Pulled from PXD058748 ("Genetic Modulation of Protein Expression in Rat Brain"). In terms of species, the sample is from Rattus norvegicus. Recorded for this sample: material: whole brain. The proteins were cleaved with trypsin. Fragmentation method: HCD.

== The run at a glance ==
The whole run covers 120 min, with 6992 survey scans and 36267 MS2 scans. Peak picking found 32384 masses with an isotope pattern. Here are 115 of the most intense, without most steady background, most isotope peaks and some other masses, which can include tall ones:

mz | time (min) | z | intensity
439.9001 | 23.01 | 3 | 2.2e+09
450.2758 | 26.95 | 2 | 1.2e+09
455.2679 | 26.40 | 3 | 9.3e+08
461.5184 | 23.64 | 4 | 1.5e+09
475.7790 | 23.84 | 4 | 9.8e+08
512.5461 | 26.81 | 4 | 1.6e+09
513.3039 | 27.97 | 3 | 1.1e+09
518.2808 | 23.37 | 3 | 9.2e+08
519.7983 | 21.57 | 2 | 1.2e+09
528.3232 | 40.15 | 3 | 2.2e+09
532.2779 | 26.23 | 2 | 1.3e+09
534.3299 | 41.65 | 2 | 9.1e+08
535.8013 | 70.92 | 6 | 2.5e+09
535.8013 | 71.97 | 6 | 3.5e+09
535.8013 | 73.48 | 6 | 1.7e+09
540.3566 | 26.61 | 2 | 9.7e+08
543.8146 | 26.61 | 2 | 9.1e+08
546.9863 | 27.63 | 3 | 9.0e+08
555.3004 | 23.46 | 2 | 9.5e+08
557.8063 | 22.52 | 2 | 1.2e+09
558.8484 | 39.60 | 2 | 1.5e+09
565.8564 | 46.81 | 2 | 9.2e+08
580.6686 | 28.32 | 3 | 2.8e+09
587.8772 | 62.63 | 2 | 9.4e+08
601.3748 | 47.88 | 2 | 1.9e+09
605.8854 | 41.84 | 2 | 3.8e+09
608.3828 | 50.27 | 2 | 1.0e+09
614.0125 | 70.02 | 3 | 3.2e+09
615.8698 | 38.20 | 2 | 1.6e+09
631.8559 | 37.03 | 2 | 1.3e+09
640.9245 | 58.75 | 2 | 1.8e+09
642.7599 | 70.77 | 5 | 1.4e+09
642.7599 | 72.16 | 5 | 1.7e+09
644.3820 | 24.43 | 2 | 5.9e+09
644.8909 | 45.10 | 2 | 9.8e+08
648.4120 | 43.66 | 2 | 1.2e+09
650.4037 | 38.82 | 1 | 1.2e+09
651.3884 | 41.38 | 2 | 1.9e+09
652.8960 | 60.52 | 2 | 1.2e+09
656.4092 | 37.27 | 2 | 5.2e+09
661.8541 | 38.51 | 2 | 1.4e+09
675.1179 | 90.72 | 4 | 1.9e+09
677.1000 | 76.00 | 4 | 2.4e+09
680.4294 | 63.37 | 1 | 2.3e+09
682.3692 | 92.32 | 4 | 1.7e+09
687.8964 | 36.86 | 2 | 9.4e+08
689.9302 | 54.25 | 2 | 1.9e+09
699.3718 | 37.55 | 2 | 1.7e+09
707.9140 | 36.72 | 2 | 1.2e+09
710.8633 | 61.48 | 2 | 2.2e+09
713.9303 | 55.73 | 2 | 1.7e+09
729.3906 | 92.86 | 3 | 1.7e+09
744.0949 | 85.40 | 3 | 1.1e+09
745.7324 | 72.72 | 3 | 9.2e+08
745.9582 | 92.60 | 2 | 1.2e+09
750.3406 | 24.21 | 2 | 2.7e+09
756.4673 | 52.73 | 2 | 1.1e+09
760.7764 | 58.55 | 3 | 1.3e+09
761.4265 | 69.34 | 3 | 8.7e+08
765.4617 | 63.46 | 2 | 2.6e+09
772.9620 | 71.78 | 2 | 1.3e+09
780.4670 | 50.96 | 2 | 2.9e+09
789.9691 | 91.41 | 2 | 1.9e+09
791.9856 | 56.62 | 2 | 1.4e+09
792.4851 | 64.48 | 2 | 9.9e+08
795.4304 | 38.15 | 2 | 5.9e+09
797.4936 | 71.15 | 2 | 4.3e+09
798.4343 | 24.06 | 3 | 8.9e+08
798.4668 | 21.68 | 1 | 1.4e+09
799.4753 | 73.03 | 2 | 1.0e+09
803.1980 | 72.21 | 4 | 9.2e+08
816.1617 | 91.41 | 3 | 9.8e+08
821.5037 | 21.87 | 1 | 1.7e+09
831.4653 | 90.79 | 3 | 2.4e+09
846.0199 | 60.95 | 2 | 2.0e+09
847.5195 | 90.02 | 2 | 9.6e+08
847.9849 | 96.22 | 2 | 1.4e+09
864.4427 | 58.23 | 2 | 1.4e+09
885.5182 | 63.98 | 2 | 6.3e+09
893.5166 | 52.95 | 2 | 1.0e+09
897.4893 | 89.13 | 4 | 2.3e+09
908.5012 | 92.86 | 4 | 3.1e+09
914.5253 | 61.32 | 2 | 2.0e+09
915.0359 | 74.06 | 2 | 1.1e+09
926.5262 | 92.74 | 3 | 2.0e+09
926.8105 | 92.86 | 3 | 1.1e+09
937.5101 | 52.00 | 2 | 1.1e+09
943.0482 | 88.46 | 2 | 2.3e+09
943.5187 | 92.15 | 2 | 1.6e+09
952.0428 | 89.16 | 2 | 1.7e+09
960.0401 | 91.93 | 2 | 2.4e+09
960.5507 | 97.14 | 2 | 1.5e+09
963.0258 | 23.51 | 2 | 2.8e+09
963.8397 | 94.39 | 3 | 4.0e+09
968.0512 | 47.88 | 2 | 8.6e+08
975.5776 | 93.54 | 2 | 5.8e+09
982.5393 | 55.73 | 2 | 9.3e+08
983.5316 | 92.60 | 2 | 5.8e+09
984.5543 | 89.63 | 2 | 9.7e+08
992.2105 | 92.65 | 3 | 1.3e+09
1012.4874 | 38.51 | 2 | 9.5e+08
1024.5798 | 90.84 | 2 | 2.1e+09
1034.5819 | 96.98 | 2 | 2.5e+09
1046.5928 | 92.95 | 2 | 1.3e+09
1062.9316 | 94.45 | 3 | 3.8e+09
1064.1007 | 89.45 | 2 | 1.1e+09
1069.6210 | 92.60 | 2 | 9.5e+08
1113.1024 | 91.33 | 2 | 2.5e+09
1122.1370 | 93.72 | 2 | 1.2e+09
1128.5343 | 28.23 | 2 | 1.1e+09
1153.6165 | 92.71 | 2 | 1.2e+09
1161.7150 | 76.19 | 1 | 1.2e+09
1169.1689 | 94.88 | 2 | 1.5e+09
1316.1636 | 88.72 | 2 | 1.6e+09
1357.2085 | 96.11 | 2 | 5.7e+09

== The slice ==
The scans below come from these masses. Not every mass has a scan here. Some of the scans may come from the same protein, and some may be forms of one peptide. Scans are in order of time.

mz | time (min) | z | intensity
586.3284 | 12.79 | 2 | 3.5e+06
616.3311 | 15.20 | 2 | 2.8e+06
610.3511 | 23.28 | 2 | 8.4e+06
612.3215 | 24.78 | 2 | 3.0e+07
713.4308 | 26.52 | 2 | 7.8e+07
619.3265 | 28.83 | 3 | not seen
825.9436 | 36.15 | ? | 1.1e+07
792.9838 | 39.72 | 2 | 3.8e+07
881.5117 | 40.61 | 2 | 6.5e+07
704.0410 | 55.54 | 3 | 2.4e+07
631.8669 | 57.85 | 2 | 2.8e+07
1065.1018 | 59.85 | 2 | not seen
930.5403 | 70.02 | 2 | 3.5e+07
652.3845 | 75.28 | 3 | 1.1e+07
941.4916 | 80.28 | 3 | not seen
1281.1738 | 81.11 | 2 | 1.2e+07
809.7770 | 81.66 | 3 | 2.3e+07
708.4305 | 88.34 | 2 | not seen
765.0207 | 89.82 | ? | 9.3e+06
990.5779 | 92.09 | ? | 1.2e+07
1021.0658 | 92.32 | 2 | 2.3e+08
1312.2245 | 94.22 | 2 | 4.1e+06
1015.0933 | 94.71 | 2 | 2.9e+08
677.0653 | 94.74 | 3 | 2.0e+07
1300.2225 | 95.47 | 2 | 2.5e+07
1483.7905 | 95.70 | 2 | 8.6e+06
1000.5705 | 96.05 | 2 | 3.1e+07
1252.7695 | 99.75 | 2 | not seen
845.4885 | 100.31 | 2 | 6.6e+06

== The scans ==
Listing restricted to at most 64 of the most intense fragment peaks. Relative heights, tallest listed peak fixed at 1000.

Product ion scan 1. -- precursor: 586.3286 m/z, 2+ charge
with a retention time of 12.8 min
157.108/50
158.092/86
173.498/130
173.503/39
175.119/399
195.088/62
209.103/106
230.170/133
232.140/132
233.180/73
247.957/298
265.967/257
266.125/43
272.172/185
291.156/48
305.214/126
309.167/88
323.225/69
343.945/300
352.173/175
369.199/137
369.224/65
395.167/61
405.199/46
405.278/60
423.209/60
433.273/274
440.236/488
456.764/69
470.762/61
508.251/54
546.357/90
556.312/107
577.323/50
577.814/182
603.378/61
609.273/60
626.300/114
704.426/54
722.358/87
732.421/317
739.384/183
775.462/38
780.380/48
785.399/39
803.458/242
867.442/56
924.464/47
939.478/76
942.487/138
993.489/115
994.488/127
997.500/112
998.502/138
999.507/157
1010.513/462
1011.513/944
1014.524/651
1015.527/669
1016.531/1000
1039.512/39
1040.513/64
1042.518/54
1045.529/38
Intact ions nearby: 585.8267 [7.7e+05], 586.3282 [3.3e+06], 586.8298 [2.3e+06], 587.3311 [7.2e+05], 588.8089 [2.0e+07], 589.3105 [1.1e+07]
Call: [+304.2071]-QLGEAHGR, very strong
Labelled peaks:
m/z 157.11: y(1)-18
m/z 158.09: y(1)-17
m/z 175.12: y(1)
m/z 232.14: y(2)
m/z 266.13: int. AHG
m/z 305.21: cleaved tag
m/z 352.17: y(3)-17
m/z 369.20: y(3)
m/z 395.17: int. GEAH
m/z 405.28: a(1)
m/z 423.21: y(4)-17
m/z 433.27: b(1)
m/z 440.24: y(4)
m/z 470.76: b(6)^2
m/z 546.36: b(2)
m/z 577.32: precursor-18^2
m/z 577.81: precursor-17^2
m/z 603.38: b(3)
m/z 609.27: y(6)-17
m/z 626.30: y(6)
m/z 704.43: a(4)
m/z 722.36: y(7)-17
m/z 732.42: b(4)
m/z 739.38: y(7)
m/z 775.46: a(5)
m/z 803.46: b(5)

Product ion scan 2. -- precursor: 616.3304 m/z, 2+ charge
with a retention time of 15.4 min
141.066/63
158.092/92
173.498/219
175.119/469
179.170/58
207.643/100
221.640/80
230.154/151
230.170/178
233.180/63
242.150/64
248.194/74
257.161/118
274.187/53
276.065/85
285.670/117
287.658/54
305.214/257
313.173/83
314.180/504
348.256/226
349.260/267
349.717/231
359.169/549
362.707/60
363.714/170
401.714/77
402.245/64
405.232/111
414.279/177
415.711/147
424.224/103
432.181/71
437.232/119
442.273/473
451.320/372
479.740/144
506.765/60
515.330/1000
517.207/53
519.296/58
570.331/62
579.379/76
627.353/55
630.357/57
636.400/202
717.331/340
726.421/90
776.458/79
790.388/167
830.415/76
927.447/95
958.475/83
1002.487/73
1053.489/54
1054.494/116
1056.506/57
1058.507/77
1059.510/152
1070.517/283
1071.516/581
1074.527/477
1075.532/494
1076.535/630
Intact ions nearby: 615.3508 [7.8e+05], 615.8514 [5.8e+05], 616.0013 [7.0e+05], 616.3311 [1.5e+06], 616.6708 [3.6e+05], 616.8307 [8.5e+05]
Call: [+304.2071]-HC[+57.0215]DLQVR, very strong
Labelled peaks:
m/z 158.09: y(1)-17
m/z 175.12: y(1)
m/z 257.16: y(2)-17
m/z 274.19: y(2)
m/z 305.21: cleaved tag
m/z 402.25: y(3)
m/z 414.28: a(1)
m/z 415.71: b(4)^2
m/z 442.27: b(1)
m/z 479.74: b(5)^2
m/z 515.33: y(4)
m/z 517.21: int. C[+57.0215]DLQ
m/z 630.36: y(5)
m/z 717.33: b(3)
m/z 790.39: y(6)
m/z 830.42: b(4)
m/z 958.48: b(5)

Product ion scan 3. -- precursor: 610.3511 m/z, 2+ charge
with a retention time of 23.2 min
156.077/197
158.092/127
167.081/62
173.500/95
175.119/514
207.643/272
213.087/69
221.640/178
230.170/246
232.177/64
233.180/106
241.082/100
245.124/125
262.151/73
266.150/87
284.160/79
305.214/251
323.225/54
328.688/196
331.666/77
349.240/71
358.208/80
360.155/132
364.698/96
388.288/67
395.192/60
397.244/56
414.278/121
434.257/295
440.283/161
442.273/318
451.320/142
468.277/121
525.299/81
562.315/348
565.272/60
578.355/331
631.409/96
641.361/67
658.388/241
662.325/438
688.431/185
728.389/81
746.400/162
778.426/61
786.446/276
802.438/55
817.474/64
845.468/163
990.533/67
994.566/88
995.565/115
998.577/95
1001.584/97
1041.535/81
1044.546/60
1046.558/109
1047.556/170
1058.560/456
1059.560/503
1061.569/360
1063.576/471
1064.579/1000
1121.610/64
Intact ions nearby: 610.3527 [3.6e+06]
Call: [+304.2071]-EQPSVLSR, very strong
Labelled peaks:
m/z 158.09: y(1)-17
m/z 175.12: y(1)
m/z 245.12: y(2)-17
m/z 262.15: y(2)
m/z 266.15: int. PSV-18
m/z 284.16: int. PSV
m/z 305.21: cleaved tag
m/z 358.21: y(3)-17
m/z 397.24: int. PSVL
m/z 434.26: b(1)
m/z 562.32: b(2)
m/z 641.36: b(3)-18
m/z 658.39: y(6)
m/z 728.39: b(4)-18
m/z 746.40: b(4)
m/z 786.45: y(7)
m/z 817.47: a(5)
m/z 845.47: b(5)

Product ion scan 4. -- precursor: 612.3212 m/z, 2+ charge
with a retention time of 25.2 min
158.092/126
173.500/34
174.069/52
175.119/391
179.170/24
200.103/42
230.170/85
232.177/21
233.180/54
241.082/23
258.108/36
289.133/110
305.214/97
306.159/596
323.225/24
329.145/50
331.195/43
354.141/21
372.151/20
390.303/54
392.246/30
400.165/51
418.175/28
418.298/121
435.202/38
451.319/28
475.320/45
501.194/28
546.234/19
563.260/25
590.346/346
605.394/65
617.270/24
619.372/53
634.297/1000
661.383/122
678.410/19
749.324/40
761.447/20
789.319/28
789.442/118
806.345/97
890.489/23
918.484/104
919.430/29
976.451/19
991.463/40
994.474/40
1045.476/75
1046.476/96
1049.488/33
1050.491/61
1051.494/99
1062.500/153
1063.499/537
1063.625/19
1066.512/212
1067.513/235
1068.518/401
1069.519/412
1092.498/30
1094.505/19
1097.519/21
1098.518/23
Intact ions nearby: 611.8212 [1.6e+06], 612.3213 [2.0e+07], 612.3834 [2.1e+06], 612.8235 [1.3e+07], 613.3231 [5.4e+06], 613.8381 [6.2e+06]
Call: [+304.2071]-LGDAQEMR, very strong
Labelled peaks:
m/z 158.09: y(1)-17
m/z 175.12: y(1)
m/z 200.10: int. AQ
m/z 258.11: int. QE
m/z 289.13: y(2)-17
m/z 305.21: cleaved tag
m/z 306.16: y(2)
m/z 329.15: int. AQE
m/z 372.15: int. GDAQ
m/z 390.30: a(1)
m/z 418.18: y(3)-17
m/z 418.30: b(1)
m/z 435.20: y(3)
m/z 475.32: b(2)
m/z 546.23: y(4)-17
m/z 563.26: y(4)
m/z 590.35: b(3)
m/z 617.27: y(5)-17
m/z 634.30: y(5)
m/z 661.38: b(4)
m/z 749.32: y(6)
m/z 761.45: a(5)
m/z 789.32: y(7)-17
m/z 789.44: b(5)
m/z 806.35: y(7)
m/z 890.49: a(6)
m/z 918.48: b(6)

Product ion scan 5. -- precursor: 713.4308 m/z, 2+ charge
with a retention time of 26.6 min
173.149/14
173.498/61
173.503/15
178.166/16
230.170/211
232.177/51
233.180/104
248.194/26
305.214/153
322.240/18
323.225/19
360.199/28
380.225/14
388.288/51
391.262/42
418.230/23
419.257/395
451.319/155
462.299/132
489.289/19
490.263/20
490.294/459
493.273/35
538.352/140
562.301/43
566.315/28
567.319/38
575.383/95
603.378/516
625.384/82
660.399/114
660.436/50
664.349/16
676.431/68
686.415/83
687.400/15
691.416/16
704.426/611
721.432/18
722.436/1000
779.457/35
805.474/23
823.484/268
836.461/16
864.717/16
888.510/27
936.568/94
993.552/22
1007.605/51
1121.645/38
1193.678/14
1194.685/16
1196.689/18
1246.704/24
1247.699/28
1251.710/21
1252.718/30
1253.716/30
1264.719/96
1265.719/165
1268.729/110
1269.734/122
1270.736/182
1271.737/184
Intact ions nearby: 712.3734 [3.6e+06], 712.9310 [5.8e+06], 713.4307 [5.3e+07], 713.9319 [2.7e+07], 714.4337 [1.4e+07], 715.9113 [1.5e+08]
Call: [+304.2071]-NALTPSSK[+304.2071], very strong
Labelled peaks:
m/z 305.21: cleaved tag
m/z 391.26: a(1)
m/z 419.26: b(1)
m/z 451.32: y(1)
m/z 462.30: a(2)
m/z 490.29: b(2)
m/z 538.35: y(2)
m/z 575.38: a(3)
m/z 603.38: b(3)
m/z 625.38: y(3)
m/z 676.43: a(4)
m/z 686.42: b(4)-18
m/z 687.40: b(4)-17
m/z 704.43: b(4)
m/z 722.44: y(4)
m/z 805.47: y(5)-18
m/z 823.48: y(5)
m/z 888.51: b(6)
m/z 936.57: y(6)
m/z 1007.61: y(7)

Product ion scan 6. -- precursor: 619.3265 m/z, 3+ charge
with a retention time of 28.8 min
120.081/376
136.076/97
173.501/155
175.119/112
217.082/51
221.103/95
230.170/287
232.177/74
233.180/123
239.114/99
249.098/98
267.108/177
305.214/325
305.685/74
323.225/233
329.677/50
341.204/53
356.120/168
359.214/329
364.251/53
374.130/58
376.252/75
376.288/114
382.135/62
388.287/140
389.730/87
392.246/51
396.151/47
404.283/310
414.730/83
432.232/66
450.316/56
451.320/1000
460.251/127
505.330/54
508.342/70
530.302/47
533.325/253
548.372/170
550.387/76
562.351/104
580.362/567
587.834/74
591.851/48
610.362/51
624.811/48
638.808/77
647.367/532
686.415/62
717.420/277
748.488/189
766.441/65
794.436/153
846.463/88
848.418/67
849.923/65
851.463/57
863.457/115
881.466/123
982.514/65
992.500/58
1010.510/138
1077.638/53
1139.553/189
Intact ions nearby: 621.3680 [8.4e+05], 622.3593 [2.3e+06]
Call: [+304.2071]-VENFSEEHEK[+304.2071], very strong
Labelled peaks:
m/z 120.08: imm(F)
m/z 217.08: int. SE
m/z 239.11: int. EH-28
m/z 249.10: int. EH-18
m/z 267.11: int. EH
m/z 305.21: cleaved tag
m/z 359.21: y(3)^2
m/z 376.29: a(1)
m/z 396.15: int. EEH
m/z 404.28: b(1)
m/z 414.73: y(4)-18^2
m/z 451.32: y(1)
m/z 505.33: a(2)
m/z 533.33: b(2)
m/z 562.35: y(2)-18
m/z 580.36: y(2)
m/z 638.81: b(8)^2
m/z 647.37: b(3)
m/z 717.42: y(3)
m/z 766.44: a(4)
m/z 794.44: b(4)
m/z 846.46: y(4)
m/z 863.46: b(5)-18
m/z 881.47: b(5)
m/z 982.51: a(6)
m/z 992.50: b(6)-18
m/z 1010.51: b(6)
m/z 1139.55: b(7)

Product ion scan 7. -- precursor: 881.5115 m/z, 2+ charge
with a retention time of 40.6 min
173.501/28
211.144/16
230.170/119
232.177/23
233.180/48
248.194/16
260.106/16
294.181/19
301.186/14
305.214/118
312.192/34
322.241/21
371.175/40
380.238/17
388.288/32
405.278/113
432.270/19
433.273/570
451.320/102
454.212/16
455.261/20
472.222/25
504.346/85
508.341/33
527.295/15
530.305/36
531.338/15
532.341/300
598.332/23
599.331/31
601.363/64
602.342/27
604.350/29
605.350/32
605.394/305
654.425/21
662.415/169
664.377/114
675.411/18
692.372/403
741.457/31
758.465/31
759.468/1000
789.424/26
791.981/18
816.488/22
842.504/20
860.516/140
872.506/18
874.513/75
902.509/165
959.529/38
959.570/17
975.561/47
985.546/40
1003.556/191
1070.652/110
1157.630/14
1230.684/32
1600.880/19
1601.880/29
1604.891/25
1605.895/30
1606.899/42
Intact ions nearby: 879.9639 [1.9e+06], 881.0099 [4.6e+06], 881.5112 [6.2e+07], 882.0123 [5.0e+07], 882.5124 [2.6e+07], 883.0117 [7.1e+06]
Call: [+304.2071]-QVC[+57.0215]PLTPGPGK[+304.2071], very strong
Labelled peaks:
m/z 211.14: int. PL
m/z 260.11: int. VC[+57.0215]
m/z 294.18: int. PLT-18
m/z 305.21: cleaved tag
m/z 312.19: int. PLT
m/z 371.18: int. C[+57.0215]PL
m/z 380.24: y(5)^2
m/z 405.28: a(1)
m/z 433.27: b(1)
m/z 451.32: y(1)
m/z 472.22: int. C[+57.0215]PLT
m/z 504.35: a(2)
m/z 508.34: y(2)
m/z 532.34: b(2)
m/z 605.39: y(3)
m/z 662.42: y(4)
m/z 664.38: a(3)
m/z 692.37: b(3)
m/z 759.47: y(5)
m/z 789.42: b(4)
m/z 842.50: y(6)-18
m/z 860.52: y(6)
m/z 872.51: precursor-18^2
m/z 874.51: a(5)
m/z 902.51: b(5)
m/z 975.56: a(6)
m/z 985.55: b(6)-18
m/z 1003.56: b(6)
m/z 1070.65: y(8)
m/z 1157.63: b(8)
m/z 1230.68: y(9)

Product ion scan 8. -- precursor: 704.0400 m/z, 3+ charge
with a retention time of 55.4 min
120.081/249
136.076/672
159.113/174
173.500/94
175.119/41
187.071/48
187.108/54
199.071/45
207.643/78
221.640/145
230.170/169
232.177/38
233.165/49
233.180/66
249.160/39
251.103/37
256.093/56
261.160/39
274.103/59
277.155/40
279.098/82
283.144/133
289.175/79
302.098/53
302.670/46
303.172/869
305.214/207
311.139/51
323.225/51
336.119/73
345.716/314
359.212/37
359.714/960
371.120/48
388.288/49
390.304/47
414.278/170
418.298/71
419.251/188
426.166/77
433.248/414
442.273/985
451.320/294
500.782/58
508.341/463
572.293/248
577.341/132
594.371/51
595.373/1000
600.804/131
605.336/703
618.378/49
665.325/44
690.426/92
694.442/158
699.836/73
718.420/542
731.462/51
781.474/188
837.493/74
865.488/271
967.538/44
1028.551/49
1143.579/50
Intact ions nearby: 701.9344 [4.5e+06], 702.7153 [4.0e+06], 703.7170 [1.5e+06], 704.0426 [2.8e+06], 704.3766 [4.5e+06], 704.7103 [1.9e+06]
Call: [+304.2071]-HYLFYDGESVSGK[+304.2071], very strong
Labelled peaks:
m/z 120.08: imm(F)
m/z 136.08: imm(Y)
m/z 159.11: int. SV-28
m/z 187.07: int. GE
m/z 187.11: int. SV
m/z 221.64: b(1)^2
m/z 233.17: int. LF-28
m/z 249.16: int. YL-28
m/z 251.10: int. YD-28
m/z 256.09: int. GES-18
m/z 261.16: int. LF
m/z 274.10: int. GES
m/z 277.16: int. YL
m/z 279.10: int. YD
m/z 283.14: int. FY-28
m/z 302.10: int. DGE
m/z 303.17: b(2)^2
m/z 305.21: cleaved tag
m/z 311.14: int. FY
m/z 336.12: int. YDG
m/z 359.71: b(3)^2
m/z 414.28: a(1)
m/z 426.17: int. FYD
m/z 433.25: b(4)^2
m/z 442.27: b(1)
m/z 451.32: y(1)
m/z 508.34: y(2)
m/z 572.29: b(6)^2
m/z 577.34: a(2)
m/z 595.37: y(3)
m/z 600.80: b(7)^2
m/z 605.34: b(2)
m/z 665.33: b(8)^2
m/z 690.43: a(3)
m/z 694.44: y(4)
m/z 699.84: b(9)-18^2
m/z 718.42: b(3)
m/z 781.47: y(5)
m/z 837.49: a(4)
m/z 865.49: b(4)
m/z 967.54: y(7)
m/z 1028.55: b(5)
m/z 1143.58: b(6)

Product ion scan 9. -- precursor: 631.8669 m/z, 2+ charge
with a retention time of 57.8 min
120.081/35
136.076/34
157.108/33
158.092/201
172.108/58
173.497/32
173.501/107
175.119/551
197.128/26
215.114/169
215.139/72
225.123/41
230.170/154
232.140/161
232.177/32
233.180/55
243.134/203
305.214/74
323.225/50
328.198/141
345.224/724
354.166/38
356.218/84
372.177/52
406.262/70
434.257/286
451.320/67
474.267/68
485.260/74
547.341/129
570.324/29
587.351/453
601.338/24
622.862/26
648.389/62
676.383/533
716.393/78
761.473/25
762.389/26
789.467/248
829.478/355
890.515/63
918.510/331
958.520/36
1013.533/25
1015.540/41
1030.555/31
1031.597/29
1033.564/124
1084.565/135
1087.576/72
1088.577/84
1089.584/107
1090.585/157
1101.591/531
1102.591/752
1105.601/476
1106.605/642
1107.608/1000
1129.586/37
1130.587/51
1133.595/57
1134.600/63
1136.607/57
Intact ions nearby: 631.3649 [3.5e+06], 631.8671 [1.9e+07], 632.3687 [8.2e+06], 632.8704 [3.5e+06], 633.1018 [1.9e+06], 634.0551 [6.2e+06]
Call: [+304.2071]-ELELEGLR, moderate; [+304.2071]-ELELELGR, very weak
The order of two neighbouring residues is in doubt.
Labelled peaks (top candidate):
m/z 157.11: y(1)-18
m/z 158.09: y(1)-17
m/z 175.12: y(1)
m/z 215.14: int. LE-28
m/z 225.12: int. LE-18
m/z 243.13: int. LE
m/z 305.21: cleaved tag
m/z 328.20: y(3)-17
m/z 345.22: y(3)
m/z 354.17: int. ELE-18
m/z 356.22: int. LEL
m/z 372.18: int. ELE
m/z 406.26: a(1)
m/z 434.26: b(1)
m/z 474.27: y(4)
m/z 485.26: int. LELE
m/z 547.34: b(2)
m/z 570.32: y(5)-17
m/z 587.35: y(5)
m/z 622.86: precursor-18^2
m/z 648.39: a(3)
m/z 676.38: b(3)
m/z 716.39: y(6)
m/z 761.47: a(4)
m/z 789.47: b(4)
m/z 829.48: y(7)
m/z 890.52: a(5)
m/z 918.51: b(5)

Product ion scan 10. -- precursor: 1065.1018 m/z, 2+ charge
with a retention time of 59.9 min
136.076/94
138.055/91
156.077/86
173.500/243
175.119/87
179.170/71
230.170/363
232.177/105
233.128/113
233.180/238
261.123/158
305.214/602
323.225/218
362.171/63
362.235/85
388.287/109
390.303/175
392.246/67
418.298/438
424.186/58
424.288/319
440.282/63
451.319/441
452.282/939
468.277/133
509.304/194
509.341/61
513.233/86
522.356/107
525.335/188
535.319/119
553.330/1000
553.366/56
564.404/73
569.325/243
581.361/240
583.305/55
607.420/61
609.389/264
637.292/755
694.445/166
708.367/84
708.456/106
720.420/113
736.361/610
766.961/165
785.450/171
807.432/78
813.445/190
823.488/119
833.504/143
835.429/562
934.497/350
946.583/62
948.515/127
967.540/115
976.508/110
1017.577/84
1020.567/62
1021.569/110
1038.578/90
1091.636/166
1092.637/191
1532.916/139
Call: [+304.2071]-LYLEGSAPASQVSAK[+304.2071], strong
Labelled peaks:
m/z 136.08: imm(Y)
m/z 305.21: cleaved tag
m/z 390.30: a(1)
m/z 418.30: b(1)
m/z 451.32: y(1)
m/z 522.36: y(2)
m/z 553.37: a(2)
m/z 581.36: b(2)
m/z 609.39: y(3)
m/z 694.45: b(3)
m/z 708.46: y(4)
m/z 823.49: b(4)
m/z 967.54: b(6)
m/z 1020.57: b(7)-18
m/z 1038.58: b(7)
m/z 1091.64: y(8)
m/z 1092.64: y(8) M+1

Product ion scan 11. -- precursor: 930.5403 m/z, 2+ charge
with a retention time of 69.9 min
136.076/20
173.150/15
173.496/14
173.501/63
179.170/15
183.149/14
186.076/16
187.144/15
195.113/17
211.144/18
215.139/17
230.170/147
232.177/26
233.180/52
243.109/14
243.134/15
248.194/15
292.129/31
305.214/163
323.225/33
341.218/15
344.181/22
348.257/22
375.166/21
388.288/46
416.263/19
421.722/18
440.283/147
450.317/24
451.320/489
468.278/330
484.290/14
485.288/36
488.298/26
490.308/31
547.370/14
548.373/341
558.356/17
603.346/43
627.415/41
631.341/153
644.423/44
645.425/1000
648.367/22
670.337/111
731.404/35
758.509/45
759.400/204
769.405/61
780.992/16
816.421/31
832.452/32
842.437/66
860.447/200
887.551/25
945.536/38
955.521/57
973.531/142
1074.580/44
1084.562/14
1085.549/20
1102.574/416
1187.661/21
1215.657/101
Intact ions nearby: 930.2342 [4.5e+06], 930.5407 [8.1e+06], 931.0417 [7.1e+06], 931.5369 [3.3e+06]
Call: [+304.2071]-YYQTIEIPPK[+304.2071], very strong
Labelled peaks:
m/z 136.08: imm(Y)
m/z 183.15: int. IP-28
m/z 187.14: int. TI-28
m/z 195.11: int. PP
m/z 211.14: int. IP
m/z 215.14: int. TI
m/z 243.13: int. IE
m/z 292.13: int. YQ
m/z 305.21: cleaved tag
m/z 344.18: int. TIE
m/z 440.28: a(1)
m/z 451.32: y(1)
m/z 468.28: b(1)
m/z 548.37: y(2)
m/z 603.35: a(2)
m/z 627.42: y(3)-18
m/z 631.34: b(2)
m/z 645.43: y(3)
m/z 731.40: a(3)
m/z 758.51: y(4)
m/z 759.40: b(3)
m/z 832.45: a(4)
m/z 842.44: b(4)-18
m/z 860.45: b(4)
m/z 887.55: y(5)
m/z 945.54: a(5)
m/z 955.52: b(5)-18
m/z 973.53: b(5)
m/z 1074.58: a(6)
m/z 1084.56: b(6)-18
m/z 1085.55: b(6)-17
m/z 1102.57: b(6)
m/z 1187.66: a(7)
m/z 1215.66: b(7)

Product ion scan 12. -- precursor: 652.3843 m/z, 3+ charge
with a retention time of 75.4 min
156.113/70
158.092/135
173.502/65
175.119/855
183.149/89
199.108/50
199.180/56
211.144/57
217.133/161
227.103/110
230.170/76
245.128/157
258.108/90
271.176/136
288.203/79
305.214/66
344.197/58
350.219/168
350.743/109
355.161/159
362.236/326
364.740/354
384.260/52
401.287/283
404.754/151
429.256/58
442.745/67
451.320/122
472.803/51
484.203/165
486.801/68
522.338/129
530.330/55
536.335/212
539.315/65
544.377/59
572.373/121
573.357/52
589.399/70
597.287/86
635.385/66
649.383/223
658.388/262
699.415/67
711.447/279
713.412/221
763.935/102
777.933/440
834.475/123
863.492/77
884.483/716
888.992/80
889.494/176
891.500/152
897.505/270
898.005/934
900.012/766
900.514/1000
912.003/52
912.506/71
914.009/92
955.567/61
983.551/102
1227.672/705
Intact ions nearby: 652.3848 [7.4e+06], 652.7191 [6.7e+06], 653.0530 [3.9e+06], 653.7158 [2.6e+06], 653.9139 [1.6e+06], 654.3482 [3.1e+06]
Call: [+304.2071]-GPLRPFVPEQELLR, very strong
Labelled peaks:
m/z 158.09: y(1)-17
m/z 175.12: y(1)
m/z 183.15: int. PL-28
m/z 199.11: int. PE-28
m/z 211.14: int. PL
m/z 217.13: int. PF-28
m/z 227.10: int. PE
m/z 245.13: int. PF
m/z 258.11: int. EQ
m/z 271.18: y(2)-17
m/z 288.20: y(2)
m/z 305.21: cleaved tag
m/z 344.20: int. PFV
m/z 355.16: int. PEQ
m/z 362.24: b(1)
m/z 364.74: b(4)^2
m/z 384.26: y(3)-17
m/z 401.29: y(3)
m/z 404.75: b(5)-17^2
m/z 442.75: y(7)^2
m/z 484.20: int. PEQE
m/z 486.80: b(6)^2
m/z 530.33: y(4)
m/z 536.34: b(7)^2
m/z 544.38: a(3)
m/z 572.37: b(3)
m/z 597.29: int. PEQEL
m/z 649.38: b(9)^2
m/z 658.39: y(5)
m/z 711.45: b(4)-17
m/z 713.41: b(10)^2
m/z 777.93: b(11)^2
m/z 834.48: b(12)^2
m/z 884.48: y(7)
m/z 955.57: b(6)-17
m/z 983.55: y(8)
m/z 1227.67: y(10)

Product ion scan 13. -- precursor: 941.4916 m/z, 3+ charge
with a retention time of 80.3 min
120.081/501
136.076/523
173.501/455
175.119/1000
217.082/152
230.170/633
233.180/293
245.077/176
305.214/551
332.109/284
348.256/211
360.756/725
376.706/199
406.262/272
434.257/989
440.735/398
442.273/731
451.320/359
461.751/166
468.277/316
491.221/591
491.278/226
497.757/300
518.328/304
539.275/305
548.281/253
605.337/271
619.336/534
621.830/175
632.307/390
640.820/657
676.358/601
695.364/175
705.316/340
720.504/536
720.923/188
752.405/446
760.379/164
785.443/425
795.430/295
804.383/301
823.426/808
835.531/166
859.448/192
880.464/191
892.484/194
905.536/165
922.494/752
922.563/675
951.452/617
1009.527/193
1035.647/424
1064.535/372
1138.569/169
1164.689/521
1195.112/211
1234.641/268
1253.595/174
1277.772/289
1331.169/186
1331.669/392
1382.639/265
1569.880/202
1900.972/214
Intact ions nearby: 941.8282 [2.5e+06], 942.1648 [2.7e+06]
Call: [+304.2071]-EGQGFVSEDEYLEISDIK[+304.2071]R, very strong
Labelled peaks:
m/z 120.08: imm(F)
m/z 136.08: imm(Y)
m/z 175.12: y(1)
m/z 217.08: int. SE
m/z 245.08: int. ED
m/z 305.21: cleaved tag
m/z 332.11: int. SED
m/z 360.76: y(3)^2
m/z 406.26: a(1)
m/z 434.26: b(1)
m/z 491.28: b(2)
m/z 518.33: y(6)^2
m/z 619.34: b(3)
m/z 676.36: b(4)
m/z 720.50: y(3)
m/z 720.92: y(9)^2
m/z 785.44: y(10)^2
m/z 795.43: a(5)
m/z 823.43: b(5)
m/z 835.53: y(4)
m/z 905.54: y(5)-17
m/z 922.49: b(6)
m/z 922.56: y(5)
m/z 1009.53: b(7)
m/z 1035.65: y(6)
m/z 1138.57: b(8)
m/z 1164.69: y(7)
m/z 1195.11: y(18)^2
m/z 1253.60: b(9)
m/z 1277.77: y(8)
m/z 1382.64: b(10)
m/z 1569.88: y(10)
m/z 1900.97: y(13)

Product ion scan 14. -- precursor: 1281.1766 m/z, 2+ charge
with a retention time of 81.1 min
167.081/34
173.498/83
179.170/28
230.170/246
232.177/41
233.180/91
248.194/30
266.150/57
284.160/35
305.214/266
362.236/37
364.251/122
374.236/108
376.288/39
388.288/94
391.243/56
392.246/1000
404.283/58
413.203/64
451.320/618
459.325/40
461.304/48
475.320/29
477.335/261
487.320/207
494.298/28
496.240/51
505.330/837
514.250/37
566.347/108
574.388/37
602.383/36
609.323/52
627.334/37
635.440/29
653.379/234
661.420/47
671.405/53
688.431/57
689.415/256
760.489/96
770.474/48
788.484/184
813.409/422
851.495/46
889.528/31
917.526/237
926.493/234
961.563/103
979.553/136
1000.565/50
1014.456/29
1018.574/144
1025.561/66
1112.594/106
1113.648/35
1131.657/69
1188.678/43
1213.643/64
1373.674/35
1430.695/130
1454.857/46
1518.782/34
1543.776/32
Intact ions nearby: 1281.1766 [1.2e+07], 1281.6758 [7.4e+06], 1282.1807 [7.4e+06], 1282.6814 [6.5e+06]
Call: [+304.2071]-SLPSVETLGC[+57.0215]TSVIC[+57.0215]SDK[+304.2071], very strong
Labelled peaks:
m/z 266.15: int. PSV-18
m/z 284.16: int. PSV
m/z 305.21: cleaved tag
m/z 364.25: a(1)
m/z 392.25: b(1)
m/z 413.20: int. PSVE
m/z 451.32: y(1)
m/z 477.34: a(2)
m/z 487.32: b(2)-18
m/z 505.33: b(2)
m/z 514.25: int. PSVET
m/z 566.35: y(2)
m/z 574.39: a(3)
m/z 602.38: b(3)
m/z 627.33: int. PSVETL
m/z 653.38: y(3)
m/z 661.42: a(4)
m/z 671.41: b(4)-18
m/z 689.42: b(4)
m/z 760.49: a(5)
m/z 770.47: b(5)-18
m/z 788.48: b(5)
m/z 813.41: y(4)
m/z 889.53: a(6)
m/z 917.53: b(6)
m/z 926.49: y(5)
m/z 1000.57: b(7)-18
m/z 1018.57: b(7)
m/z 1025.56: y(6)
m/z 1112.59: y(7)
m/z 1113.65: b(8)-18
m/z 1131.66: b(8)
m/z 1188.68: b(9)
m/z 1213.64: y(8)
m/z 1373.67: y(9)
m/z 1430.70: y(10)
m/z 1518.78: b(12)-18
m/z 1543.78: y(11)

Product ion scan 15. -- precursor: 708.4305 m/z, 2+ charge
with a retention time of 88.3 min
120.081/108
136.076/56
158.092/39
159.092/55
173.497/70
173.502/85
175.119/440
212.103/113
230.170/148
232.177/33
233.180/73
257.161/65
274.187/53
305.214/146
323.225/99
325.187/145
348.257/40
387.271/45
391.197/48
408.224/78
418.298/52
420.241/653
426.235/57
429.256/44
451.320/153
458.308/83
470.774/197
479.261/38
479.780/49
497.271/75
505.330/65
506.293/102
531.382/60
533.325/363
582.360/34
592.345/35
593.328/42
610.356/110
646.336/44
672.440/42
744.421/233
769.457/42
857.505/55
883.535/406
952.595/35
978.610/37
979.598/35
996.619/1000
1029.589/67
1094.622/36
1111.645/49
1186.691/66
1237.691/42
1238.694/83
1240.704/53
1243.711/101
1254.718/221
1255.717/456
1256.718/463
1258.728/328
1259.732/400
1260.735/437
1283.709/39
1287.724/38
Call: [+304.2071]-DIPNLTALVR, very strong
Labelled peaks:
m/z 158.09: y(1)-17
m/z 175.12: y(1)
m/z 212.10: int. PN
m/z 257.16: y(2)-17
m/z 274.19: y(2)
m/z 305.21: cleaved tag
m/z 325.19: int. IPN
m/z 387.27: y(3)
m/z 420.24: b(1)
m/z 426.24: int. PNLT
m/z 458.31: y(4)
m/z 497.27: int. PNLTA
m/z 505.33: a(2)
m/z 533.33: b(2)
m/z 610.36: int. PNLTAL
m/z 672.44: y(6)
m/z 744.42: b(4)
m/z 769.46: y(7)-17
m/z 857.51: b(5)
m/z 883.54: y(8)
m/z 978.61: y(9)-18
m/z 979.60: y(9)-17
m/z 996.62: y(9)
m/z 1029.59: b(7)

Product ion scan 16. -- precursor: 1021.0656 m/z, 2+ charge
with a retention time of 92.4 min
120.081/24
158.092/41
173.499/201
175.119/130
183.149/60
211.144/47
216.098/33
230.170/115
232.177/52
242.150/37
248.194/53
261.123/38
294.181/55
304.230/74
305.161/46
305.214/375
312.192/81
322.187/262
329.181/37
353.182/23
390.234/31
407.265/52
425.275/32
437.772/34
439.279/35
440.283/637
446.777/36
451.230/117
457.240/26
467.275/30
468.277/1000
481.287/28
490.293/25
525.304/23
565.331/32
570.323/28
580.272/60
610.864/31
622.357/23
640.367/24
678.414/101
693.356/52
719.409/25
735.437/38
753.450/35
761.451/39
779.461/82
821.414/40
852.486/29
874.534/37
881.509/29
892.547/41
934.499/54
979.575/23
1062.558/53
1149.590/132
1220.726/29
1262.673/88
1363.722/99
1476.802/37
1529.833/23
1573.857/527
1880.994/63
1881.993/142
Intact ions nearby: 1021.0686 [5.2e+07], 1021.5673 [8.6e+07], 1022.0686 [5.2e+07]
Call: [+304.2071]-YPLTISQLQIEEFR, very strong
Labelled peaks:
m/z 120.08: imm(F)
m/z 158.09: y(1)-17
m/z 175.12: y(1)
m/z 183.15: int. PL-28
m/z 211.14: int. PL
m/z 216.10: int. SQ
m/z 242.15: int. QL
m/z 294.18: int. PLT-18
m/z 305.16: y(2)-17
m/z 305.21: cleaved tag
m/z 312.19: int. PLT
m/z 322.19: y(2)
m/z 329.18: int. ISQ
m/z 425.28: int. PLTI
m/z 440.28: a(1)
m/z 451.23: y(3)
m/z 457.24: int. SQLQ
m/z 468.28: b(1)
m/z 565.33: b(2)
m/z 580.27: y(4)
m/z 640.37: int. PLTISQ
m/z 678.41: b(3)
m/z 693.36: y(5)
m/z 761.45: b(4)-18
m/z 779.46: b(4)
m/z 821.41: y(6)
m/z 874.53: b(5)-18
m/z 892.55: b(5)
m/z 934.50: y(7)
m/z 979.58: b(6)
m/z 1062.56: y(8)
m/z 1149.59: y(9)
m/z 1220.73: b(8)
m/z 1262.67: y(10)
m/z 1363.72: y(11)
m/z 1476.80: y(12)
m/z 1573.86: y(13)

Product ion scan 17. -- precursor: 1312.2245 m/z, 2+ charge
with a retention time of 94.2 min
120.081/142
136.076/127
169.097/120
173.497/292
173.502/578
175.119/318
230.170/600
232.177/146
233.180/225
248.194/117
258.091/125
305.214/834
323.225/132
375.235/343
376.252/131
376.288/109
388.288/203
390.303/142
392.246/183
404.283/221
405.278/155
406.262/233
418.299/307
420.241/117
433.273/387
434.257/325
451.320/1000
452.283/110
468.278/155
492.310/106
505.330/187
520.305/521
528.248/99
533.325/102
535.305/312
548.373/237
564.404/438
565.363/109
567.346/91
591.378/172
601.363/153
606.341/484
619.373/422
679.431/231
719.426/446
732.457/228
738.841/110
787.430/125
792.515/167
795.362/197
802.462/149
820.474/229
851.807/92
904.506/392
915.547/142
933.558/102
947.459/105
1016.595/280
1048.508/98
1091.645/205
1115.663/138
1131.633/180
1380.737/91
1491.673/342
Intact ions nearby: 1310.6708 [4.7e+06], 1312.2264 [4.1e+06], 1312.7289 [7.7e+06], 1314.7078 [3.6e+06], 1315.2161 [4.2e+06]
Call: [+304.2071]-QSVIGDINIGAC[+57.0215]PAMLDLK[+304.2071], very strong
Labelled peaks:
m/z 305.21: cleaved tag
m/z 405.28: a(1)
m/z 433.27: b(1)
m/z 451.32: y(1)
m/z 492.31: a(2)
m/z 520.31: b(2)
m/z 528.25: int. PAMLD
m/z 564.40: y(2)
m/z 591.38: a(3)
m/z 601.36: b(3)-18
m/z 619.37: b(3)
m/z 679.43: y(3)
m/z 732.46: b(4)
m/z 792.52: y(4)
m/z 904.51: b(6)
m/z 1091.65: y(7)
m/z 1131.63: b(8)

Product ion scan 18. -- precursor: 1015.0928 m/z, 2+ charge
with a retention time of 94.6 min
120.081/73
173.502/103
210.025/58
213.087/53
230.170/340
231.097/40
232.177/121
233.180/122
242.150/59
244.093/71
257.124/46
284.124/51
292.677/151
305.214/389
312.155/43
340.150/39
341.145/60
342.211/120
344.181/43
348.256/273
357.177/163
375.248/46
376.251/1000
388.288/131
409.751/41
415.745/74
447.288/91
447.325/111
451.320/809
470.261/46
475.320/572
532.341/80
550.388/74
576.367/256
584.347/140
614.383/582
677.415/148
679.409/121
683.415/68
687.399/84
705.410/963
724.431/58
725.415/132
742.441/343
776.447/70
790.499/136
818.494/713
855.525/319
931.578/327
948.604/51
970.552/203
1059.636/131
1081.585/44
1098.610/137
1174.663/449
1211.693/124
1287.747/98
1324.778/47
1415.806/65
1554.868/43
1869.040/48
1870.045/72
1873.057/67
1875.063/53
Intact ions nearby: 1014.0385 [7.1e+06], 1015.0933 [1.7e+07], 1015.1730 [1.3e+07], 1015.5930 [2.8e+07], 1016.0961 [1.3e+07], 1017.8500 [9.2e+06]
Call: [+304.2071]-AVTEILQDIQYK[+304.2071], very strong
Labelled peaks:
m/z 213.09: int. TE-18
m/z 231.10: int. TE
m/z 242.15: int. LQ
m/z 244.09: int. QD
m/z 305.21: cleaved tag
m/z 344.18: int. TEI
m/z 348.26: a(1)
m/z 357.18: int. LQD
m/z 376.25: b(1)
m/z 447.33: a(2)
m/z 451.32: y(1)
m/z 470.26: int. ILQD
m/z 475.32: b(2)
m/z 576.37: b(3)
m/z 614.38: y(2)
m/z 677.42: a(4)
m/z 687.40: b(4)-18
m/z 705.41: b(4)
m/z 724.43: y(3)-18
m/z 725.42: y(3)-17
m/z 742.44: y(3)
m/z 790.50: a(5)
m/z 818.49: b(5)
m/z 855.53: y(4)
m/z 931.58: b(6)
m/z 970.55: y(5)
m/z 1059.64: b(7)
m/z 1081.59: y(6)-17
m/z 1098.61: y(6)
m/z 1174.66: b(8)
m/z 1211.69: y(7)
m/z 1287.75: b(9)
m/z 1324.78: y(8)
m/z 1415.81: b(10)
m/z 1554.87: y(10)

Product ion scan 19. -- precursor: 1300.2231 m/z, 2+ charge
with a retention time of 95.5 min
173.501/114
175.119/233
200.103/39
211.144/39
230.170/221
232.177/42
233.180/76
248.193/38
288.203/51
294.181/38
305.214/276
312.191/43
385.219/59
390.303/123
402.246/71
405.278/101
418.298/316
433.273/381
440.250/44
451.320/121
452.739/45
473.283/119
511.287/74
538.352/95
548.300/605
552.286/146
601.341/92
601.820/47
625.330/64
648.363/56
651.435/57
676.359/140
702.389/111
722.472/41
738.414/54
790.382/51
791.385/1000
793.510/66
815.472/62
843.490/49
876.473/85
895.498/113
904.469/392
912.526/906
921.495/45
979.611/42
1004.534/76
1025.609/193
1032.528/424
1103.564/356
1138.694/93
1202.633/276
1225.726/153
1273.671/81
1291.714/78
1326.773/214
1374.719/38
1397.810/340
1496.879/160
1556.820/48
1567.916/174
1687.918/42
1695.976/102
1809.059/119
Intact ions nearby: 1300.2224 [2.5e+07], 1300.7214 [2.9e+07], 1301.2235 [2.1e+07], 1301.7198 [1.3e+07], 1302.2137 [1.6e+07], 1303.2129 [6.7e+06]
Call: [+304.2071]-QDQDIQAVATSLLPLTQANLR, very strong
Labelled peaks:
m/z 175.12: y(1)
m/z 200.10: int. QA
m/z 211.14: int. LP
m/z 288.20: y(2)
m/z 294.18: int. PLT-18
m/z 305.21: cleaved tag
m/z 312.19: int. PLT
m/z 385.22: y(3)-17
m/z 402.25: y(3)
m/z 405.28: a(1)
m/z 433.27: b(1)
m/z 440.25: int. PLTQ
m/z 473.28: y(4)
m/z 511.29: int. PLTQA
m/z 548.30: b(2)
m/z 601.34: y(5)
m/z 625.33: int. PLTQAN
m/z 648.36: a(3)
m/z 676.36: b(3)
m/z 702.39: y(6)
m/z 791.39: b(4)
m/z 815.47: y(7)
m/z 876.47: a(5)
m/z 895.50: y(8)-17
m/z 904.47: b(5)
m/z 912.53: y(8)
m/z 1004.53: a(6)
m/z 1025.61: y(9)
m/z 1032.53: b(6)
m/z 1103.56: b(7)
m/z 1138.69: y(10)
m/z 1202.63: b(8)
m/z 1225.73: y(11)
m/z 1273.67: b(9)
m/z 1291.71: precursor-17^2
m/z 1326.77: y(12)
m/z 1374.72: b(10)
m/z 1397.81: y(13)
m/z 1496.88: y(14)
m/z 1556.82: b(12)-18
m/z 1567.92: y(15)
m/z 1687.92: b(13)
m/z 1695.98: y(16)
m/z 1809.06: y(17)

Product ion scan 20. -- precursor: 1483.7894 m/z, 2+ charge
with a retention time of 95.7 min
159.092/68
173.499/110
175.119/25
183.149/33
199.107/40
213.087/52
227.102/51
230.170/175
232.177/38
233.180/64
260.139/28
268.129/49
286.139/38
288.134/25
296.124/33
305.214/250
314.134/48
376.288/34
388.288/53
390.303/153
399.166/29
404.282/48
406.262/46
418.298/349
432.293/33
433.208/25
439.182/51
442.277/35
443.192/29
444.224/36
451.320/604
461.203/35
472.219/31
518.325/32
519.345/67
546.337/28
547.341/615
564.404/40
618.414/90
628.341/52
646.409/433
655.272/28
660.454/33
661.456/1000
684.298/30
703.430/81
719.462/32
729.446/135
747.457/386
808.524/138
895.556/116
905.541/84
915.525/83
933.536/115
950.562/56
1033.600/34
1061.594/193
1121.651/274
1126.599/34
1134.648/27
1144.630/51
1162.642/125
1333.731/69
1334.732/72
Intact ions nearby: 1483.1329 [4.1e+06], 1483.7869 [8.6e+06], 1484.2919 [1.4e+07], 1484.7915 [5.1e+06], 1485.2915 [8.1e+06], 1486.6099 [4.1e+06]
Call: [+304.2071]-LEVTWQTPSTWPDPESFPLK[+304.2071], very strong
Labelled peaks:
m/z 159.09: imm(W)
m/z 199.11: int. TP
m/z 213.09: int. PD
m/z 227.10: int. PE
m/z 260.14: int. TW-28
m/z 268.13: int. TPS-18
m/z 286.14: int. TPS
m/z 288.13: int. TW
m/z 296.12: int. PES-18
m/z 305.21: cleaved tag
m/z 314.13: int. PES
m/z 390.30: a(1)
m/z 399.17: int. WPD
m/z 418.30: b(1)
m/z 439.18: int. PDPE
m/z 451.32: y(1)
m/z 461.20: int. PESF
m/z 472.22: int. PSTW
m/z 519.35: a(2)
m/z 547.34: b(2)
m/z 564.40: y(2)
m/z 618.41: a(3)
m/z 646.41: b(3)
m/z 661.46: y(3)
m/z 684.30: int. PSTWPD
m/z 719.46: a(4)
m/z 729.45: b(4)-18
m/z 747.46: b(4)
m/z 808.52: y(4)
m/z 895.56: y(5)
m/z 905.54: a(5)
m/z 915.53: b(5)-18
m/z 933.54: b(5)
m/z 1033.60: a(6)
m/z 1061.59: b(6)
m/z 1121.65: y(7)
m/z 1134.65: a(7)
m/z 1144.63: b(7)-18
m/z 1162.64: b(7)
m/z 1333.73: y(9)
m/z 1334.73: y(9) M+1

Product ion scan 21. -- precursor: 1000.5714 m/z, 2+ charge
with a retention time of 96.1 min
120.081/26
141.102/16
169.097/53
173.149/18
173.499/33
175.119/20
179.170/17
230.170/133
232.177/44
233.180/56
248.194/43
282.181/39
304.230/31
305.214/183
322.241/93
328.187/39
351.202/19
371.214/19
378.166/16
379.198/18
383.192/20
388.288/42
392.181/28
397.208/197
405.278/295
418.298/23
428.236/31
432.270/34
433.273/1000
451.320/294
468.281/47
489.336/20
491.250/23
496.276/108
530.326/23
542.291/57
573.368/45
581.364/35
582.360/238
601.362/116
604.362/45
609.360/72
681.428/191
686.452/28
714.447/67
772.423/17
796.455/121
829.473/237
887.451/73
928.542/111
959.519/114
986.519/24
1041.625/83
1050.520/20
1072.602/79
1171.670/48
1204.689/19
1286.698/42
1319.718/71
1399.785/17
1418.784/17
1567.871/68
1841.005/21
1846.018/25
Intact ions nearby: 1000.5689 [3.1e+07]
Call: [+304.2071]-QPALDVLYDVMK[+304.2071], very strong
Labelled peaks:
m/z 141.10: int. PA-28
m/z 169.10: int. PA
m/z 282.18: int. PAL
m/z 305.21: cleaved tag
m/z 328.19: int. LDV
m/z 378.17: int. YDV
m/z 392.18: int. LYD
m/z 397.21: int. PALD
m/z 405.28: a(1)
m/z 433.27: b(1)
m/z 451.32: y(1)
m/z 491.25: int. DVLY
m/z 496.28: int. PALDV
m/z 530.33: b(2)
m/z 573.37: a(3)
m/z 582.36: y(2)
m/z 601.36: b(3)
m/z 609.36: int. PALDVL
m/z 681.43: y(3)
m/z 686.45: a(4)
m/z 714.45: b(4)
m/z 796.46: y(4)
m/z 829.47: b(5)
m/z 928.54: b(6)
m/z 959.52: y(5)
m/z 1041.63: b(7)
m/z 1072.60: y(6)
m/z 1171.67: y(7)
m/z 1204.69: b(8)
m/z 1286.70: y(8)
m/z 1319.72: b(9)
m/z 1399.79: y(9)
m/z 1418.78: b(10)
m/z 1567.87: y(11)

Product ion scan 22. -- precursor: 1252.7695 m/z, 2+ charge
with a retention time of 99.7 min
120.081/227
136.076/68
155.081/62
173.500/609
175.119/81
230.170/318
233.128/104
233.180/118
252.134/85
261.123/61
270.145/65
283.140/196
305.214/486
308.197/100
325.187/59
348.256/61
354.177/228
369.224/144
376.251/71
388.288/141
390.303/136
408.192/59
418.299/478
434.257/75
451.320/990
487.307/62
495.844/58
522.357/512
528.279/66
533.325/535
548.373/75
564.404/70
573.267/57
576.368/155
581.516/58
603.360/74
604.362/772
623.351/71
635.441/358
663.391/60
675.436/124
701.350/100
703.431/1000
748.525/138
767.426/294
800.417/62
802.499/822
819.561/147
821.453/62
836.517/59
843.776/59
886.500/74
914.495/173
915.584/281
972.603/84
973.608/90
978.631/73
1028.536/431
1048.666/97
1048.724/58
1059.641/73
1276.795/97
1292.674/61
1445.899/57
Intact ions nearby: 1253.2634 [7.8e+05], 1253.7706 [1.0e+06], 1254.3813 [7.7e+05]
Call: [+304.2071]-LDAVVIGSGIGGLASAAILAK[+304.2071], very strong
Labelled peaks:
m/z 305.21: cleaved tag
m/z 390.30: a(1)
m/z 418.30: b(1)
m/z 451.32: y(1)
m/z 522.36: y(2)
m/z 533.33: b(2)
m/z 576.37: a(3)
m/z 604.36: b(3)
m/z 635.44: y(3)
m/z 675.44: a(4)
m/z 703.43: b(4)
m/z 748.53: y(4)
m/z 802.50: b(5)
m/z 819.56: y(5)
m/z 915.58: b(6)
m/z 972.60: b(7)
m/z 973.61: b(7) M+1
m/z 1048.67: y(8)
m/z 1059.64: b(8)
m/z 1445.90: y(13)

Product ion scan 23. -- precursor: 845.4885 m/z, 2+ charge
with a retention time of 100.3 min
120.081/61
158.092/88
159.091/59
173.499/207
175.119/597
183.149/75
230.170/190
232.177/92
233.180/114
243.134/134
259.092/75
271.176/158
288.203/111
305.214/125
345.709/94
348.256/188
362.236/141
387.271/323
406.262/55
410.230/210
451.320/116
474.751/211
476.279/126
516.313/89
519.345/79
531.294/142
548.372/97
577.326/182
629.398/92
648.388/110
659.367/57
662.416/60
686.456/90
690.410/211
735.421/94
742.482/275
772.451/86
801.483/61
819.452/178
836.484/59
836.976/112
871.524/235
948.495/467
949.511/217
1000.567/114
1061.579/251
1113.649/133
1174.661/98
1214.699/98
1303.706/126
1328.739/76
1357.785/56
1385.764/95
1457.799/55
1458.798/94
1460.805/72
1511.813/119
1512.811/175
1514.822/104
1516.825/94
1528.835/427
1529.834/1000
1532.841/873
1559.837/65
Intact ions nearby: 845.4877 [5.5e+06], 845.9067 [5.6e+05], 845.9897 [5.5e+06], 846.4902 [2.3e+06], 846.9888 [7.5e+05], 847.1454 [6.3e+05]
Call: [+304.2071]-GNTLEEILEVLR, very strong
Labelled peaks:
m/z 158.09: y(1)-17
m/z 175.12: y(1)
m/z 243.13: int. LE
m/z 259.09: int. EE
m/z 271.18: y(2)-17
m/z 288.20: y(2)
m/z 305.21: cleaved tag
m/z 362.24: b(1)
m/z 387.27: y(3)
m/z 476.28: b(2)
m/z 516.31: y(4)
m/z 577.33: b(3)
m/z 629.40: y(5)
m/z 662.42: a(4)
m/z 690.41: b(4)
m/z 742.48: y(6)
m/z 819.45: b(5)
m/z 836.48: precursor-18^2
m/z 836.98: precursor-17^2
m/z 871.52: y(7)
m/z 948.50: b(6)
m/z 1000.57: y(8)
m/z 1061.58: b(7)
m/z 1113.65: y(9)
m/z 1174.66: b(8)
m/z 1214.70: y(10)
m/z 1303.71: b(9)
m/z 1328.74: y(11)

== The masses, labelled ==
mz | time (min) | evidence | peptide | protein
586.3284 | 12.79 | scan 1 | [+304.2071]-QLGEAHGR | Eea1
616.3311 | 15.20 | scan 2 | [+304.2071]-HC[+57.0215]DLQVR | Eif3a
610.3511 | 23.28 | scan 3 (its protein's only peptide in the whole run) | [+304.2071]-EQPSVLSR | Luzp1 (rests on one peptide)
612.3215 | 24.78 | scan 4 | [+304.2071]-LGDAQEMR | Vat1l
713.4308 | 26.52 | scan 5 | [+304.2071]-NALTPSSK[+304.2071] | Eea1
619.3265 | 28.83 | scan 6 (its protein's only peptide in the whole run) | [+304.2071]-VENFSEEHEK[+304.2071] | Wapl (rests on one peptide)
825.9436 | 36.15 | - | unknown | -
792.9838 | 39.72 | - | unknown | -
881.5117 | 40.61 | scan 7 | [+304.2071]-QVC[+57.0215]PLTPGPGK[+304.2071] | C2cd2l
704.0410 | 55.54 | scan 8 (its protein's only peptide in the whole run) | [+304.2071]-HYLFYDGESVSGK[+304.2071] | Vps26a (rests on one peptide)
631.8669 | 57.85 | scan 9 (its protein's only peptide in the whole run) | [+304.2071]-ELELEGLR (uncertain) | Ccdc30, if the peptide is right (rests on one peptide)
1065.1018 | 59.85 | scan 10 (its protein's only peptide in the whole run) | [+304.2071]-LYLEGSAPASQVSAK[+304.2071] | Lyst (rests on one peptide)
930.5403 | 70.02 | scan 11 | [+304.2071]-YYQTIEIPPK[+304.2071] | C3
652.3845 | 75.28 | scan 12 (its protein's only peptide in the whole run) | [+304.2071]-GPLRPFVPEQELLR | Atat1 (rests on one peptide)
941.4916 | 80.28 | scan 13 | [+304.2071]-EGQGFVSEDEYLEISDIK[+304.2071]R | Opcml
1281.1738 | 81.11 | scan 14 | [+304.2071]-SLPSVETLGC[+57.0215]TSVIC[+57.0215]SDK[+304.2071] | Atp2a2 (or a close relative)
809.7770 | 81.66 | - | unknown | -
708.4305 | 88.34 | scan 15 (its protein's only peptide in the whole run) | [+304.2071]-DIPNLTALVR | Lrrc4b (rests on one peptide)
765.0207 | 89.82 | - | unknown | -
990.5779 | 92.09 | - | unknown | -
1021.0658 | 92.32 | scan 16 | [+304.2071]-YPLTISQLQIEEFR | Ca8
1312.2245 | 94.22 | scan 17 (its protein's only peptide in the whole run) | [+304.2071]-QSVIGDINIGAC[+57.0215]PAMLDLK[+304.2071] | Acbd7 (rests on one peptide)
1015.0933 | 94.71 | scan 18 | [+304.2071]-AVTEILQDIQYK[+304.2071] | Ca8
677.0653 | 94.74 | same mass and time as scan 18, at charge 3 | [+304.2071]-AVTEILQDIQYK[+304.2071] | Ca8
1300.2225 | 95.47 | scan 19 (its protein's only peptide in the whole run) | [+304.2071]-QDQDIQAVATSLLPLTQANLR | Shfl (rests on one peptide)
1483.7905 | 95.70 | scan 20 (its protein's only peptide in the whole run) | [+304.2071]-LEVTWQTPSTWPDPESFPLK[+304.2071] | Cntfr (rests on one peptide)
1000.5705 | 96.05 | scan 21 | [+304.2071]-QPALDVLYDVMK[+304.2071] | Eif3a
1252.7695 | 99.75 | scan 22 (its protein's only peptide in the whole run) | [+304.2071]-LDAVVIGSGIGGLASAAILAK[+304.2071] | Retsat (rests on one peptide)
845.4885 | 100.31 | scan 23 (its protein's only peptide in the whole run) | [+304.2071]-GNTLEEILEVLR | Serpina3m (rests on one peptide)

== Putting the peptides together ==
- Scans 1 and 5: 2 peptides of Early endosome antigen 1 (Eea1, A0A8I6AIN6). These scans cover residues 576-583 and 1536-1543 of its 1558 residues.
- Scans 2 and 21: 2 peptides of Eukaryotic translation initiation factor 3 subunit A (Eif3a, Q1JU68). These scans cover residues 25-36 and 477-483 of its 1354 residues.
- Scans 16 and 18: 2 peptides of Carbonic anhydrase-related protein (Ca8, Q5PPN4). These scans cover residues 181-192 and 238-251 of its 290 residues.